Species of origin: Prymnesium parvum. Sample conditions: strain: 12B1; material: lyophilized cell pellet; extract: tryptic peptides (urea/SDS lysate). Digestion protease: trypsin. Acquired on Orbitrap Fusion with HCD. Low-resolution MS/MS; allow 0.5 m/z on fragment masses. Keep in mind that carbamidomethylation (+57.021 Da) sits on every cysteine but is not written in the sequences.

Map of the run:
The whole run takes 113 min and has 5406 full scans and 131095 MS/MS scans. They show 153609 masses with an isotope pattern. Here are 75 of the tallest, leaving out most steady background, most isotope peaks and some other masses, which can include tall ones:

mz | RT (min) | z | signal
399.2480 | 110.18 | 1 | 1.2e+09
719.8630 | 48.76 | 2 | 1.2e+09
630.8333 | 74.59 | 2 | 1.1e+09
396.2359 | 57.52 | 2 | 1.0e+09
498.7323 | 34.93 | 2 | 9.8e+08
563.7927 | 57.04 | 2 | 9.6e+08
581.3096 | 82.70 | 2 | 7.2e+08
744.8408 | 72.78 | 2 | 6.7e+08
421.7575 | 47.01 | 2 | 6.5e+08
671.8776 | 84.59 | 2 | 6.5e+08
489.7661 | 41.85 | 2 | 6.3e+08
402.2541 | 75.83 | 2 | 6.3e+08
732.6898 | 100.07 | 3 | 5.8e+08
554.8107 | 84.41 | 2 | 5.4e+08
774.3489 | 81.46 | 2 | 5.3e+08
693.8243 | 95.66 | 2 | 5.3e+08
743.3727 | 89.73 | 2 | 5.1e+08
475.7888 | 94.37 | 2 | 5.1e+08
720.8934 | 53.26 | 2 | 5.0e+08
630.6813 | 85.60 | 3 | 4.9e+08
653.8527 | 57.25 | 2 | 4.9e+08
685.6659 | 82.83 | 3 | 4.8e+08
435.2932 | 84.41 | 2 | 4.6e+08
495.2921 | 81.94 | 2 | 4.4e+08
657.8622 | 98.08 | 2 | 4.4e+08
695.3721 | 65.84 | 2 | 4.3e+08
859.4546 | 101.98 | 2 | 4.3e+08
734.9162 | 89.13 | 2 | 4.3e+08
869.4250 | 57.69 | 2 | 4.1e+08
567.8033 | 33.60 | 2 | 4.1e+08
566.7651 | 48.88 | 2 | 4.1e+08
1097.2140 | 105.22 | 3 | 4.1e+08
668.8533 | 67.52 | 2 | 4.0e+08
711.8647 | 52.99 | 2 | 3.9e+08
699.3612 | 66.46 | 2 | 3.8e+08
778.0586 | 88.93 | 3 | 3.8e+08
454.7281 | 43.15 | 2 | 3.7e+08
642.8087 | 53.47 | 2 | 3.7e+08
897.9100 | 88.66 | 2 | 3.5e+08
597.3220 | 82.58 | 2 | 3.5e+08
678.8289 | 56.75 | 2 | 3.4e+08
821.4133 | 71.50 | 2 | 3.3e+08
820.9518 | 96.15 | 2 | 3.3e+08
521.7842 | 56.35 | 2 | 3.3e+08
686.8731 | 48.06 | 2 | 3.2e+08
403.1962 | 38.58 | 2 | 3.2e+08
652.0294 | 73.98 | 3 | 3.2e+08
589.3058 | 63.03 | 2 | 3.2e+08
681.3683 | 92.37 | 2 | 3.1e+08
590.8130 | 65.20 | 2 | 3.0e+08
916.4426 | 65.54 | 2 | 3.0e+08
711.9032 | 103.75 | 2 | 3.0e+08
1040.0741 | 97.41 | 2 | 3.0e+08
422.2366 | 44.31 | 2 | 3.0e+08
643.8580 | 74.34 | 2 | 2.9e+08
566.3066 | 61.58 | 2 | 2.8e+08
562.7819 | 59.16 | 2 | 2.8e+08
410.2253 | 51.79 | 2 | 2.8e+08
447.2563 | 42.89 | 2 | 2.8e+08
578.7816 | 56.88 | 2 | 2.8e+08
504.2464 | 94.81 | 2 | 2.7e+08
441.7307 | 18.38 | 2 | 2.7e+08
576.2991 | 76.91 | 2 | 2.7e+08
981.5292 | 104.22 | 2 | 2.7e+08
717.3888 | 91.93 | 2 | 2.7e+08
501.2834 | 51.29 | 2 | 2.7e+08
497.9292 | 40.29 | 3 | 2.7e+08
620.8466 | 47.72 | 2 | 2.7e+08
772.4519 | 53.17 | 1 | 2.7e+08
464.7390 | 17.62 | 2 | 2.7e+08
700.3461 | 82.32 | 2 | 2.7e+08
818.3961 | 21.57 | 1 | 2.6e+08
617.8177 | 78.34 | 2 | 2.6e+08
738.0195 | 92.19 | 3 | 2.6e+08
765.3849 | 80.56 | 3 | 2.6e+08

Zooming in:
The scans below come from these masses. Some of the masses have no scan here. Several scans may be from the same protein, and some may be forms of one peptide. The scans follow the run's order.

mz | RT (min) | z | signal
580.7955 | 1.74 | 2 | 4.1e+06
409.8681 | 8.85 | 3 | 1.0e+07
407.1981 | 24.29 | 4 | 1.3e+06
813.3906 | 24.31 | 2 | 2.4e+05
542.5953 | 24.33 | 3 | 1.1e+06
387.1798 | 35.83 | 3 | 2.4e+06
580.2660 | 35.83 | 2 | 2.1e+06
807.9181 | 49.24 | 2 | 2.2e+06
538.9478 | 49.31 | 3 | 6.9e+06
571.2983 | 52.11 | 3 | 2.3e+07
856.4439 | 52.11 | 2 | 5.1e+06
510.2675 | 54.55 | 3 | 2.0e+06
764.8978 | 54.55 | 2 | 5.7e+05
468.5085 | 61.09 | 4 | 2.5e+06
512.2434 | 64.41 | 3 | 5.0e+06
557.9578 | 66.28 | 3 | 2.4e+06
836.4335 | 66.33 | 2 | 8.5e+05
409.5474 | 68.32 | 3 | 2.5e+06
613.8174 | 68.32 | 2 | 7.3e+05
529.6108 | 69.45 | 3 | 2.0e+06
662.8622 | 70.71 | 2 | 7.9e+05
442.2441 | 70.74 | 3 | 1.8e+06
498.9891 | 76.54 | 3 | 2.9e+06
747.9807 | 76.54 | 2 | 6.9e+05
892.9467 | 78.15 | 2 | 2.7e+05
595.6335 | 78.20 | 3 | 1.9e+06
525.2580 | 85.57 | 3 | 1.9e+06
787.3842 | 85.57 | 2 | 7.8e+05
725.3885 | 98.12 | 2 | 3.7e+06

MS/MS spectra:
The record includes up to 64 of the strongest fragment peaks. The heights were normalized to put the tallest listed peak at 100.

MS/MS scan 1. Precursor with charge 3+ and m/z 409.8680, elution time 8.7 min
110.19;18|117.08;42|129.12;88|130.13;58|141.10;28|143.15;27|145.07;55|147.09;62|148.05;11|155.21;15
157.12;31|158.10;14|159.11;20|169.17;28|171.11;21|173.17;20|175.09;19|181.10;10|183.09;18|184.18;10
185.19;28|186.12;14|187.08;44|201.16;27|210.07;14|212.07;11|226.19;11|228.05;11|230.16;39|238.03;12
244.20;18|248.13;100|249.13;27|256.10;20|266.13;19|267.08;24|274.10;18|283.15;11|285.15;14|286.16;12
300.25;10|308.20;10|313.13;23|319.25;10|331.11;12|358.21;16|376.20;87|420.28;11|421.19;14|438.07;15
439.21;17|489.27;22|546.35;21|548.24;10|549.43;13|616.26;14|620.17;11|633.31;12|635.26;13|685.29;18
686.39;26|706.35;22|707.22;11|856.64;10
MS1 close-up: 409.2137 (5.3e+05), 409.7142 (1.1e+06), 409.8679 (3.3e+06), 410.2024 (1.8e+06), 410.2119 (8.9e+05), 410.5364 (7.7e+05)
Fragment annotation: -
Proposed peptide: unknown

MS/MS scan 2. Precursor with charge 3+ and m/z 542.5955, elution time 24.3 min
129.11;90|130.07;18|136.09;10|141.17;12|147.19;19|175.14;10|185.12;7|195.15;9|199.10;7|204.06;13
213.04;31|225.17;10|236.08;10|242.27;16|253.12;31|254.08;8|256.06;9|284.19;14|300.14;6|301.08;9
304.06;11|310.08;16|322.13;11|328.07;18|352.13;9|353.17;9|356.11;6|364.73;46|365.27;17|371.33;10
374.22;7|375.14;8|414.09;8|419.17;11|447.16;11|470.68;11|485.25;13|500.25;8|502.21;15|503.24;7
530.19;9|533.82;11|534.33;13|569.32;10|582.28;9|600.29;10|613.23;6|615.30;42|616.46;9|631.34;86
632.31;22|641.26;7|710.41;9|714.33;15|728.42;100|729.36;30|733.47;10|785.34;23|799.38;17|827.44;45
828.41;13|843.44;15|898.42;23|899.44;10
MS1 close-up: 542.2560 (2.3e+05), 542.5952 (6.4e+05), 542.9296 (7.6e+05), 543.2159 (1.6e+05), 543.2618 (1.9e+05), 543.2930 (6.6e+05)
Fragment annotation: [(147.19, "y1"), (310.08, "y2"), (447.16, "y3"), (534.33, "y4"), (631.34, "y5"), (728.42, "y6"), (364.73, "y6(2+)"), (799.38, "y7"), (242.27, "b2"), (371.33, "b3"), (500.25, "b4"), (615.30, "b5"), (827.44, "b7"), (414.09, "b7(2+)"), (898.42, "b8"), (129.11, "y1-18"), (710.41, "y6-18"), (225.17, "b2-17"), (136.09, "immonium Y"), (616.46, "b5 13C"), (632.31, "y5 13C"), (729.36, "y6 13C"), (828.41, "b7 13C"), (899.44, "b8 13C")]
Proposed peptide: IKEEDPDAPPSHYK
Confidence: very strong, 99%
Source protein: Uncharacterized protein (AB1Y20_010413, A0AB34IRW5)

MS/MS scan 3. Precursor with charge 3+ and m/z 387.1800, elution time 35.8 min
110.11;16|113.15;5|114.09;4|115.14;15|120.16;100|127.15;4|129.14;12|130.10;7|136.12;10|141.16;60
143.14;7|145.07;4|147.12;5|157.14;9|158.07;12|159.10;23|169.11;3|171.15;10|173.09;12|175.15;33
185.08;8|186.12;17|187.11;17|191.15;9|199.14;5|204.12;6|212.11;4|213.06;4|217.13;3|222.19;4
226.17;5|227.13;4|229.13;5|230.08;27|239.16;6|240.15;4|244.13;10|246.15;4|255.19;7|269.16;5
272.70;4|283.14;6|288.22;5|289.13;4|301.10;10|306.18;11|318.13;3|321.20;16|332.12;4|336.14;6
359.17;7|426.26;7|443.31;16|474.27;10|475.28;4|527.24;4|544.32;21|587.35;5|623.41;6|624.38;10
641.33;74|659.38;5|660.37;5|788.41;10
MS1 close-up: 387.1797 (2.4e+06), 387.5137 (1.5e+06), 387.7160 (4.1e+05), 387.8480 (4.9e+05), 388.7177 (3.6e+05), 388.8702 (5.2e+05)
Fragment annotation: [(175.15, "y1"), (306.18, "y2"), (443.31, "y3"), (222.19, "y3(2+)"), (544.32, "y4"), (272.70, "y4(2+)"), (641.33, "y5"), (321.20, "y5(2+)"), (788.41, "y6"), (244.13, "b3"), (301.10, "b4"), (359.17, "b8(2+)"), (157.14, "y1-18"), (158.07, "y1-17"), (288.22, "y2-18"), (426.26, "y3-17"), (527.24, "y4-17"), (169.11, "b2-18"), (226.17, "b3-18"), (283.14, "b4-18"), (159.10, "a2"), (110.11, "immonium H"), (120.16, "immonium F")]
Proposed peptide: ADGGAFPTHMR
Confidence: very strong, 99%
Source protein: Cysteinyl-tRNA ligase anticodon binding domain-containing protein (AB1Y20_005677, A0AB34J786)

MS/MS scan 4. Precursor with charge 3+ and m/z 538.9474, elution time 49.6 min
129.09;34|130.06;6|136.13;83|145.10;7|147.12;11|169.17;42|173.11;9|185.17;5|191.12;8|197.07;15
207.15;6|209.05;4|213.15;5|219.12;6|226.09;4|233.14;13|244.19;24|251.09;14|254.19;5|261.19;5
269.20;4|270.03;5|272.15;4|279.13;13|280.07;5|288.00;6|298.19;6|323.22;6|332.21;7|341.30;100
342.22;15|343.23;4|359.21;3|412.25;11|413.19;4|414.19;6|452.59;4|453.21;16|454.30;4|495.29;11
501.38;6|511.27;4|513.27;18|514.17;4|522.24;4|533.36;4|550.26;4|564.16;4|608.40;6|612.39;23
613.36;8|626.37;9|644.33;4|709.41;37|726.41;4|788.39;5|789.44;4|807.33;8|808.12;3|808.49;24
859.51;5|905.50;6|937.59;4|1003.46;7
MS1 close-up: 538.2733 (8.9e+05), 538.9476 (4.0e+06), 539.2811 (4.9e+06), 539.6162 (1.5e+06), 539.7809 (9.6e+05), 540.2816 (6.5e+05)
Fragment annotation: [(147.12, "y1"), (244.19, "y2"), (341.30, "y3"), (412.25, "y4"), (513.27, "y5"), (612.39, "y6"), (808.49, "y8"), (937.59, "y9"), (533.36, "y10(2+)"), (279.13, "b2"), (550.26, "b5"), (807.33, "b7"), (1003.46, "b9"), (129.09, "y1-18"), (323.22, "y3-18"), (495.29, "y5-18"), (251.09, "a2"), (522.24, "a5"), (136.13, "immonium Y"), (514.17, "y5 13C"), (613.36, "y6 13C")]
Proposed peptide: YDDGVKEPVVTAPPK
Confidence: very strong, 99%
Source protein: TolA protein (AB1Y20_022937, A0AB34JES2)

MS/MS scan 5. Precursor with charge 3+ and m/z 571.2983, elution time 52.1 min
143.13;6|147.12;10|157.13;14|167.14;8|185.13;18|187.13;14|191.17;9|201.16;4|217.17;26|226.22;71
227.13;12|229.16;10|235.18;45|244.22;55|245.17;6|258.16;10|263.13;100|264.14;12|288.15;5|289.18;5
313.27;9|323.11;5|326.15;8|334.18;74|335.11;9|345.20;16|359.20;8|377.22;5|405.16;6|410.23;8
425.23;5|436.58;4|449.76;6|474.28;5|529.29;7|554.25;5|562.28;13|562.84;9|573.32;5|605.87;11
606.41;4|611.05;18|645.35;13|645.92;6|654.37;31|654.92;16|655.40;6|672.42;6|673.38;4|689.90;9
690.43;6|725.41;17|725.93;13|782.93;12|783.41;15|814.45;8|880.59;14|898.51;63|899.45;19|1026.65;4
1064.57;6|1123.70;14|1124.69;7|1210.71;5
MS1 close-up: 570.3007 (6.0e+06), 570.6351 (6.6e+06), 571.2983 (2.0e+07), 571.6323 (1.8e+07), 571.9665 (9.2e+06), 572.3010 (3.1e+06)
Fragment annotation: [(147.12, "y1"), (244.22, "y2"), (345.20, "y3"), (474.28, "y4"), (573.32, "y5"), (672.42, "y6"), (898.51, "y8"), (449.76, "y8(2+)"), (1026.65, "y9"), (1123.70, "y10"), (562.28, "y10(2+)"), (1210.71, "y11"), (605.87, "y11(2+)"), (654.37, "y12(2+)"), (689.90, "y13(2+)"), (725.41, "y14(2+)"), (782.93, "y15(2+)"), (263.13, "b2"), (334.18, "b3"), (405.16, "b4"), (814.45, "b8"), (226.22, "y2-18"), (645.35, "y12-18(2+)"), (611.05, "b12-18(2+)"), (235.18, "a2"), (377.22, "a4"), (899.45, "y8 13C"), (1124.69, "y10 13C")]
Proposed peptide: FDAAPSPKPEVVETPK
Confidence: very strong, 99%
Source protein: TolA protein (AB1Y20_022937, A0AB34JES2)

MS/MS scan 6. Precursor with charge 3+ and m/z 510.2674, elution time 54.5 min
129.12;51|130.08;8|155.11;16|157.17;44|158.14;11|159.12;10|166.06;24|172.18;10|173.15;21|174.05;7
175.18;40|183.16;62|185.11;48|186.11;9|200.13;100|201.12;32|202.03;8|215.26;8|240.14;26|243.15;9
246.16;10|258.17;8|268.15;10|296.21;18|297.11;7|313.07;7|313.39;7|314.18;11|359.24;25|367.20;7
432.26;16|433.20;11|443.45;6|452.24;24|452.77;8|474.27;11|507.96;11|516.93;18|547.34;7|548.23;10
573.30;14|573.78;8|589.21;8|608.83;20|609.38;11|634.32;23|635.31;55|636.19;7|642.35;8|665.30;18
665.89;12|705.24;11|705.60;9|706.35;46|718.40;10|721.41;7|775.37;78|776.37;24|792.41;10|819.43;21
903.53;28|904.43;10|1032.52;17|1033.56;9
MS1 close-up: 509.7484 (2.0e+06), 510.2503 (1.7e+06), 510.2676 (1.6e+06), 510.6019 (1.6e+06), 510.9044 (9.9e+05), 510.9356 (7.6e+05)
Fragment annotation: [(175.18, "y1"), (246.16, "y2"), (359.24, "y3"), (474.27, "y4"), (589.21, "y5"), (718.40, "y6"), (775.37, "y7"), (903.53, "y8"), (452.24, "y8(2+)"), (1032.52, "y9"), (516.93, "y9(2+)"), (573.30, "y10(2+)"), (608.83, "y11(2+)"), (665.30, "y12(2+)"), (200.13, "b2"), (313.07, "b3"), (642.35, "b12(2+)"), (157.17, "y1-18"), (443.45, "y8-18(2+)"), (507.96, "y9-18(2+)"), (296.21, "b3-17"), (367.20, "b4-17"), (172.18, "a2"), (776.37, "y7 13C"), (904.43, "y8 13C"), (1033.56, "y9 13C")]
Proposed peptide: AQLALEKGEDDLAR
Confidence: very strong, 99%
Source protein: PspA/IM30 family protein (AB1Y20_021106, A0AB34JJG1)

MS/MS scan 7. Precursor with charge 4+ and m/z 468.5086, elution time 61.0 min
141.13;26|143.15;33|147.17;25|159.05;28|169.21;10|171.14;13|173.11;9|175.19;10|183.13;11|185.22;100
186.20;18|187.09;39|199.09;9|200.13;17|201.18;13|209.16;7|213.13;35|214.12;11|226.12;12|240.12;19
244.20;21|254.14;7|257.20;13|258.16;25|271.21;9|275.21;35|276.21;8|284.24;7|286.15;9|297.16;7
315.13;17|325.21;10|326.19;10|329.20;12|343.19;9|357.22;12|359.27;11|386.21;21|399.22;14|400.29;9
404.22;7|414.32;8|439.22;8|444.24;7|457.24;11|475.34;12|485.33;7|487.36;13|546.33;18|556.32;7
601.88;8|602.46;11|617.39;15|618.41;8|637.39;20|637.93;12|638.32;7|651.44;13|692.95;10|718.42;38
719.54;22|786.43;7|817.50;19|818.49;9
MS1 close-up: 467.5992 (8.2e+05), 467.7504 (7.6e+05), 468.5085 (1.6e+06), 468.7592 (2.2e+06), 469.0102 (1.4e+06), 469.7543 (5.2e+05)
Fragment annotation: [(147.17, "y1"), (275.21, "y2"), (404.22, "y3"), (475.34, "y4"), (546.33, "y5"), (617.39, "y6"), (718.42, "y7"), (817.50, "y8"), (601.88, "y12(2+)"), (637.39, "y13(2+)"), (213.13, "b2"), (284.24, "b3"), (399.22, "b4"), (257.20, "y2-18"), (258.16, "y2-17"), (386.21, "y3-18"), (457.24, "y4-18"), (185.22, "a2"), (618.41, "y6 13C"), (719.54, "y7 13C"), (818.49, "y8 13C")]
Proposed peptide: IVADAQAAADKVTAAAEKK
Confidence: very strong, 99%
Source protein: TolA protein (AB1Y20_022937, A0AB34JES2)

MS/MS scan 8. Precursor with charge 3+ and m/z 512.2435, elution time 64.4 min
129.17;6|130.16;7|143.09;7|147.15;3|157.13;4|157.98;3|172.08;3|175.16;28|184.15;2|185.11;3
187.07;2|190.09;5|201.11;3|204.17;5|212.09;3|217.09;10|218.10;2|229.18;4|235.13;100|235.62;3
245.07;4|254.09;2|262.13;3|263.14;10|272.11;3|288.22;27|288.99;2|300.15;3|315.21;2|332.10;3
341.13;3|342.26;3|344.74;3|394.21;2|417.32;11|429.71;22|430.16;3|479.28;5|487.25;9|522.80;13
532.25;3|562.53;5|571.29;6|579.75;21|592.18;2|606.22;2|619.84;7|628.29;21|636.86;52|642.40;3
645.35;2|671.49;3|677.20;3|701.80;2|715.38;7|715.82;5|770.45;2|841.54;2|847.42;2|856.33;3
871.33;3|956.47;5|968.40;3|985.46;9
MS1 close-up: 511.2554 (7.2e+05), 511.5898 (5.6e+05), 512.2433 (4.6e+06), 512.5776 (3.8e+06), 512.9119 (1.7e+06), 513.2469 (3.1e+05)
Fragment annotation: [(175.16, "y1"), (288.22, "y2"), (417.32, "y3"), (532.25, "y4"), (394.21, "y6(2+)"), (429.71, "y7(2+)"), (487.25, "y8(2+)"), (522.80, "y9(2+)"), (579.75, "y10(2+)"), (636.86, "y11(2+)"), (263.14, "b2"), (677.20, "b6"), (847.42, "b8"), (157.13, "y1-18"), (985.46, "b9-18"), (235.13, "a2"), (628.29, "y11-17(2+) or y11-18(2+)")]
Proposed peptide: DFNNADAVRDELR
Confidence: very strong, 99%
Source protein: Cysteinyl-tRNA ligase anticodon binding domain-containing protein (AB1Y20_005677, A0AB34J786)

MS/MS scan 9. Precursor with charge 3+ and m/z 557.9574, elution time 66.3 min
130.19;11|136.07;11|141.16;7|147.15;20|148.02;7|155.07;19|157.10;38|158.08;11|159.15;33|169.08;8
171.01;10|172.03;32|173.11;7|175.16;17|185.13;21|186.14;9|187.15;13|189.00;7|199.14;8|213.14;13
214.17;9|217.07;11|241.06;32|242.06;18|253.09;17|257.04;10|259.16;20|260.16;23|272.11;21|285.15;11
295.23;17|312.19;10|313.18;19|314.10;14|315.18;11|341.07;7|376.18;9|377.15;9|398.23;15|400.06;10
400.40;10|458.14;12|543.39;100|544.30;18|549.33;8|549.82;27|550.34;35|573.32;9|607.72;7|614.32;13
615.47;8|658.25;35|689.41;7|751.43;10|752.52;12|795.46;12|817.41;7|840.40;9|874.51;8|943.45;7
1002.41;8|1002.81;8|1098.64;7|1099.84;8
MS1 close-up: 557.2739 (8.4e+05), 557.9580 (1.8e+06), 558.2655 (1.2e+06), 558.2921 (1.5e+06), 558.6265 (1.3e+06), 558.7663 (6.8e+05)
Fragment annotation: [(147.15, "y1"), (260.16, "y2"), (187.15, "y3(2+)"), (543.39, "y5"), (614.32, "y6"), (751.43, "y7"), (1098.64, "y10"), (549.82, "y10(2+)"), (607.72, "y11(2+)"), (658.25, "y12(2+)"), (172.03, "b2"), (259.16, "b3"), (155.07, "b2-17"), (241.06, "b3-18"), (341.07, "b4-17"), (136.07, "immonium Y"), (544.30, "y5 13C")]
Proposed peptide: GNSVTDPSYHAGILLK
Confidence: very strong, 99%
Source protein: Piwi domain-containing protein (AB1Y20_012159, A0AB34IMP5)

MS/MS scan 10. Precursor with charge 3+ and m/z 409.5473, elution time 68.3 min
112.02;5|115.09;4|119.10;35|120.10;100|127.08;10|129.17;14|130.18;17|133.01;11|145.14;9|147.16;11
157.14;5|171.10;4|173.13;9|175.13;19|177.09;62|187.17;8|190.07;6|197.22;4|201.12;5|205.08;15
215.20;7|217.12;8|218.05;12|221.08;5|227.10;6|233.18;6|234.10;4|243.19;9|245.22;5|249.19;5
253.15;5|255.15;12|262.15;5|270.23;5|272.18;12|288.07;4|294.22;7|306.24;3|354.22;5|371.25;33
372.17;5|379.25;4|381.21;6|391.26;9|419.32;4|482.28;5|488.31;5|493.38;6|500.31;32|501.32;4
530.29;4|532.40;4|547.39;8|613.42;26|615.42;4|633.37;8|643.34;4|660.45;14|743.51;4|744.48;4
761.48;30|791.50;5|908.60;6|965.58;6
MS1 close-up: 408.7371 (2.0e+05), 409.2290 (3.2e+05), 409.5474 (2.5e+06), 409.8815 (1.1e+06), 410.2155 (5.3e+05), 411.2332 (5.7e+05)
Fragment annotation: [(147.16, "y1"), (294.22, "y2"), (391.26, "y3"), (547.39, "y4"), (660.45, "y5"), (761.48, "y6"), (381.21, "y6(2+)"), (908.60, "y7"), (965.58, "y8"), (262.15, "b2"), (129.17, "y1-18"), (130.18, "y1-17"), (530.29, "y4-17"), (743.51, "y6-18"), (744.48, "y6-17"), (120.10, "immonium F")]
Proposed peptide: TCGFTLRPFK
Confidence: very strong, 99%
Source protein: Uncharacterized protein (AB1Y20_010715, A0AB34ISY0)

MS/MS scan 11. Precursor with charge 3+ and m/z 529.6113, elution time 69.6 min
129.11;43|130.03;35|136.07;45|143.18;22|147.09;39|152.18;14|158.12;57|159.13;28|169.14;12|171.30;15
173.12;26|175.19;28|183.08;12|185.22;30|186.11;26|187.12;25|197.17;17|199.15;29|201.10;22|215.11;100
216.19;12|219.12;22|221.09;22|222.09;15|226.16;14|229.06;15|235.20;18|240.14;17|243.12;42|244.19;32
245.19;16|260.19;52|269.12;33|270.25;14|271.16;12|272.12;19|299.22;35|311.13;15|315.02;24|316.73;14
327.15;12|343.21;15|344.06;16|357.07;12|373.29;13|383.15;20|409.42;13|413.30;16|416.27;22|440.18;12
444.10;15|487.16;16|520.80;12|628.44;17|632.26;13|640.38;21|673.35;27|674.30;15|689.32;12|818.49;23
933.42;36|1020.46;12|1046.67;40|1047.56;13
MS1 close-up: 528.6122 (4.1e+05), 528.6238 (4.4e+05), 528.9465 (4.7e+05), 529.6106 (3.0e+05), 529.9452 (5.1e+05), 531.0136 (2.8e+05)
Fragment annotation: [(147.09, "y1"), (260.19, "y2"), (632.26, "y5"), (316.73, "y5(2+)"), (818.49, "y7"), (933.42, "y8"), (1046.67, "y9"), (243.12, "b2"), (129.11, "y1-18"), (215.11, "a2"), (1047.56, "y9 13C")]
Proposed peptide: LENALLDADEKDLK
Confidence: very strong, 99%
Source protein: non-specific serine/threonine protein kinase (AB1Y20_006682, A0AB34J0D7)

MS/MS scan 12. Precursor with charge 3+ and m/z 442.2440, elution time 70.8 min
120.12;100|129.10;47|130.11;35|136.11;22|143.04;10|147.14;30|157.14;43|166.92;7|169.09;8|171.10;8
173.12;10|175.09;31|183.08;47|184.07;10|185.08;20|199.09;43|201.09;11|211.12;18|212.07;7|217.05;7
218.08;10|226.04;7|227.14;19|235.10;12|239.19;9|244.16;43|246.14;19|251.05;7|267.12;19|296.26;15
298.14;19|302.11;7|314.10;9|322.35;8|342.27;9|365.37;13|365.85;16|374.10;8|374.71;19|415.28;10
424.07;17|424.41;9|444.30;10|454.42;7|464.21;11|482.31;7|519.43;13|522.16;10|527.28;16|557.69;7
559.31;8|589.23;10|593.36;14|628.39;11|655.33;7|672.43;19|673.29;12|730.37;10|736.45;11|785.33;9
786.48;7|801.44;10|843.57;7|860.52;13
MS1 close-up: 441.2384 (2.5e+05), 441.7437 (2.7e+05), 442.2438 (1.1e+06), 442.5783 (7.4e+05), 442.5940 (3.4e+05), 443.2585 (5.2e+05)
Fragment annotation: [(147.14, "y1"), (218.08, "y2"), (365.37, "y3"), (464.21, "y4"), (593.36, "y5"), (730.37, "y6"), (365.85, "y6(2+)"), (244.16, "y6(3+)"), (801.44, "y7"), (557.69, "y10(2+)"), (211.12, "b2"), (298.14, "b6(2+)"), (129.10, "y1-18"), (201.09, "y2-17"), (843.57, "b8-18"), (183.08, "a2"), (120.12, "immonium F")]
Proposed peptide: IPEALAHEVFAK
Confidence: very strong, 99%
Source protein: a variant or close relative of Piwi domain-containing protein (AB1Y20_012159, A0AB34IMP5)

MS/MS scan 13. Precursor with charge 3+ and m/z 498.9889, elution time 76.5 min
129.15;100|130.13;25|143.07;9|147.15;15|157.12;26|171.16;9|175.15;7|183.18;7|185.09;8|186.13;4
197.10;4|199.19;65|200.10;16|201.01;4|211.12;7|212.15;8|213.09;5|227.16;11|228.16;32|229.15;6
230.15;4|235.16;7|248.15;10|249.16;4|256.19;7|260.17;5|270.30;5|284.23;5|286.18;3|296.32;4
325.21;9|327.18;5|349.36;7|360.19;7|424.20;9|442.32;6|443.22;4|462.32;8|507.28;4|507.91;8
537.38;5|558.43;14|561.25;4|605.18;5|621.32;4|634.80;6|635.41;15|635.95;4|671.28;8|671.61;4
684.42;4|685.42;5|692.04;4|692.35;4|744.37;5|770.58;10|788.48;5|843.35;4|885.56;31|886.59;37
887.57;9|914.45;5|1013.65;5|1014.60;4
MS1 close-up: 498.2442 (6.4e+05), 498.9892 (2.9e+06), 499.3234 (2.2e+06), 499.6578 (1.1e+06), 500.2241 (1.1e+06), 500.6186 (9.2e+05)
Fragment annotation: [(147.15, "y1"), (248.15, "y2"), (349.36, "y3"), (175.15, "y3(2+)"), (462.32, "y4"), (788.48, "y7"), (885.56, "y8"), (1013.65, "y9"), (507.28, "y9(2+)"), (227.16, "b2"), (284.23, "b3"), (129.15, "y1-18"), (199.19, "a2"), (256.19, "a3")]
Proposed peptide: IIGVVKPNLVLTTK
Confidence: very strong, 99%
Source protein: Uncharacterized protein (AB1Y20_001099, A0AB34KAA6)

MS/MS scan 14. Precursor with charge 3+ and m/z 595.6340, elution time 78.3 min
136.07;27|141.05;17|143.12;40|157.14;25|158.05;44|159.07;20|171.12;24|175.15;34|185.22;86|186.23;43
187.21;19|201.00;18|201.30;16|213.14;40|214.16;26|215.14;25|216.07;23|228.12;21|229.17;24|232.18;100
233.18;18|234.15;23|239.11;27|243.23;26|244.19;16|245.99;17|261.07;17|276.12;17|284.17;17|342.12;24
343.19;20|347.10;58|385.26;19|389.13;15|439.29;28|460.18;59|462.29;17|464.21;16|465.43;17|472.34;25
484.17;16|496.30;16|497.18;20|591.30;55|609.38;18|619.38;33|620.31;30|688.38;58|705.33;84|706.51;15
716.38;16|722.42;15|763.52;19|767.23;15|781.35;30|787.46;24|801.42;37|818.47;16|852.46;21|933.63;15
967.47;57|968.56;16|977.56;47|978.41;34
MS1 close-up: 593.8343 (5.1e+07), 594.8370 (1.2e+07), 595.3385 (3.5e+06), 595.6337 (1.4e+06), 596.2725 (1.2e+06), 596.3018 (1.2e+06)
Fragment annotation: [(175.15, "y1"), (232.18, "y2"), (347.10, "y3"), (460.18, "y4"), (591.30, "y5"), (705.33, "y6"), (818.47, "y7"), (439.29, "b4"), (496.30, "b5"), (609.38, "b6"), (781.35, "b8"), (852.46, "b9"), (967.47, "b10"), (484.17, "b10(2+)"), (157.14, "y1-18"), (158.05, "y1-17"), (801.42, "y7-17"), (706.51, "y6 13C"), (968.56, "b10 13C")]
Proposed peptide: VTHTGLTAADLNMIDGR
Confidence: very strong, 99%
Source protein: Uncharacterized protein (AB1Y20_001099, A0AB34KAA6)

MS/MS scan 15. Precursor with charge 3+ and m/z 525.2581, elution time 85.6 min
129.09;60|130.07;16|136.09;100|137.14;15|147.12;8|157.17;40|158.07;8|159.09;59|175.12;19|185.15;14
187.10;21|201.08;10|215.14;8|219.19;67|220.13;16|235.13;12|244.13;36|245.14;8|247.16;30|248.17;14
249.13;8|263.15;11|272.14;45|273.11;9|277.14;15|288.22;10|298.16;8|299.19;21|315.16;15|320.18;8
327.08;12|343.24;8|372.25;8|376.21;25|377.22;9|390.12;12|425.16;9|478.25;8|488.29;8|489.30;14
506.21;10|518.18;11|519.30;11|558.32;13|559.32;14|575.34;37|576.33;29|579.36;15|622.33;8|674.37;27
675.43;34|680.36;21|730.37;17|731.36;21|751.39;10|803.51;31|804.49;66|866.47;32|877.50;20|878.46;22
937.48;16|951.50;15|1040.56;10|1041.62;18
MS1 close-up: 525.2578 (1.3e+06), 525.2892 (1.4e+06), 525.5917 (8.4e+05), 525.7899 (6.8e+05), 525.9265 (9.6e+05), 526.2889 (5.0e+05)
Fragment annotation: [(147.12, "y1"), (244.13, "y2"), (372.25, "y3"), (558.32, "y4"), (730.37, "y6"), (877.50, "y7"), (1040.56, "y8"), (157.17, "b2"), (272.14, "b3"), (343.24, "a4"), (129.09, "a2 or y1-18"), (519.30, "p-18(3+)"), (136.09, "immonium Y"), (159.09, "immonium W")]
Proposed peptide: VGDVYYFGDWKPK
Confidence: very strong, 99%
Source protein: Uncharacterized protein (AB1Y20_010413, A0AB34IRW5)

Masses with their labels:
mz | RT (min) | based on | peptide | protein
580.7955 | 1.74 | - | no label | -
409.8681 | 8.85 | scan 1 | no label | -
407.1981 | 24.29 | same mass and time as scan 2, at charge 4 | IKEEDPDAPPSHYK | Uncharacterized protein (A0AB34IRW5)
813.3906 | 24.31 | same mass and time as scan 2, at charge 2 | IKEEDPDAPPSHYK | Uncharacterized protein (A0AB34IRW5)
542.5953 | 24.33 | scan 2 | IKEEDPDAPPSHYK | Uncharacterized protein (A0AB34IRW5)
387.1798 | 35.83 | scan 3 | ADGGAFPTHMR | Cysteinyl-tRNA ligase anticodon binding domain-containing protein (A0AB34J786)
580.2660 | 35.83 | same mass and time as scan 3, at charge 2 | ADGGAFPTHMR | Cysteinyl-tRNA ligase anticodon binding domain-containing protein (A0AB34J786)
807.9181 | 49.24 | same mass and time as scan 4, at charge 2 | YDDGVKEPVVTAPPK | TolA protein (A0AB34JES2)
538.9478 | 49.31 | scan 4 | YDDGVKEPVVTAPPK | TolA protein (A0AB34JES2)
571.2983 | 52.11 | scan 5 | FDAAPSPKPEVVETPK | TolA protein (A0AB34JES2)
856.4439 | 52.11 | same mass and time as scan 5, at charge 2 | FDAAPSPKPEVVETPK | TolA protein (A0AB34JES2)
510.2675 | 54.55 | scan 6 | AQLALEKGEDDLAR | PspA/IM30 family protein (A0AB34JJG1)
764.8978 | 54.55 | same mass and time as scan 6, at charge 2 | AQLALEKGEDDLAR | PspA/IM30 family protein (A0AB34JJG1)
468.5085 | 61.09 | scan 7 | IVADAQAAADKVTAAAEKK | TolA protein (A0AB34JES2)
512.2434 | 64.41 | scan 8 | DFNNADAVRDELR | Cysteinyl-tRNA ligase anticodon binding domain-containing protein (A0AB34J786)
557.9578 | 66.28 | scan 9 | GNSVTDPSYHAGILLK | Piwi domain-containing protein (A0AB34IMP5)
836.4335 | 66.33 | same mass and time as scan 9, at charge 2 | GNSVTDPSYHAGILLK | Piwi domain-containing protein (A0AB34IMP5)
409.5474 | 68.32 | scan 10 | TCGFTLRPFK | Uncharacterized protein (A0AB34ISY0)
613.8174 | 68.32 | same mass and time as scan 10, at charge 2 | TCGFTLRPFK | Uncharacterized protein (A0AB34ISY0)
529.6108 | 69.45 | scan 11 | LENALLDADEKDLK | non-specific serine/threonine protein kinase (A0AB34J0D7)
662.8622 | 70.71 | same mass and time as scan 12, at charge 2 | IPEALAHEVFAK | a variant or close relative of Piwi domain-containing protein (A0AB34IMP5)
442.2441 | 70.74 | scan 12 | IPEALAHEVFAK | a variant or close relative of Piwi domain-containing protein (A0AB34IMP5)
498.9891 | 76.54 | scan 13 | IIGVVKPNLVLTTK | Uncharacterized protein (A0AB34KAA6)
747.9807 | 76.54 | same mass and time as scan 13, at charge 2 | IIGVVKPNLVLTTK | Uncharacterized protein (A0AB34KAA6)
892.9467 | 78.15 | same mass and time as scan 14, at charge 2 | VTHTGLTAADLNMIDGR | Uncharacterized protein (A0AB34KAA6)
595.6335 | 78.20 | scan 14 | VTHTGLTAADLNMIDGR | Uncharacterized protein (A0AB34KAA6)
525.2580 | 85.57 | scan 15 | VGDVYYFGDWKPK | Uncharacterized protein (A0AB34IRW5)
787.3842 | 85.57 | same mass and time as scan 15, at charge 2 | VGDVYYFGDWKPK | Uncharacterized protein (A0AB34IRW5)
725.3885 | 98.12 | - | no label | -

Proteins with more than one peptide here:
- Scans 2 and 15: 2 peptides of Uncharacterized protein (AB1Y20_010413, A0AB34IRW5). These scans cover residues 7-19 and 23-36 of its 158 residues.
- Scans 3 and 8: 2 peptides of Cysteinyl-tRNA ligase anticodon binding domain-containing protein (AB1Y20_005677, A0AB34J786). These scans cover residues 145-157 and 410-420 of its 547 residues.
- Scans 4, 5 and 7: 3 peptides of TolA protein (AB1Y20_022937, A0AB34JES2). These scans cover residues 149-163, 357-372 and 559-577 of its 613 residues.
- Scans 9 and 12: 2 peptides of Piwi domain-containing protein (AB1Y20_012159, A0AB34IMP5) or of its close relatives.
- Scans 13 and 14: 2 peptides of Uncharacterized protein (AB1Y20_001099, A0AB34KAA6). These scans cover residues 904-917 and 1821-1837 of its 2120 residues.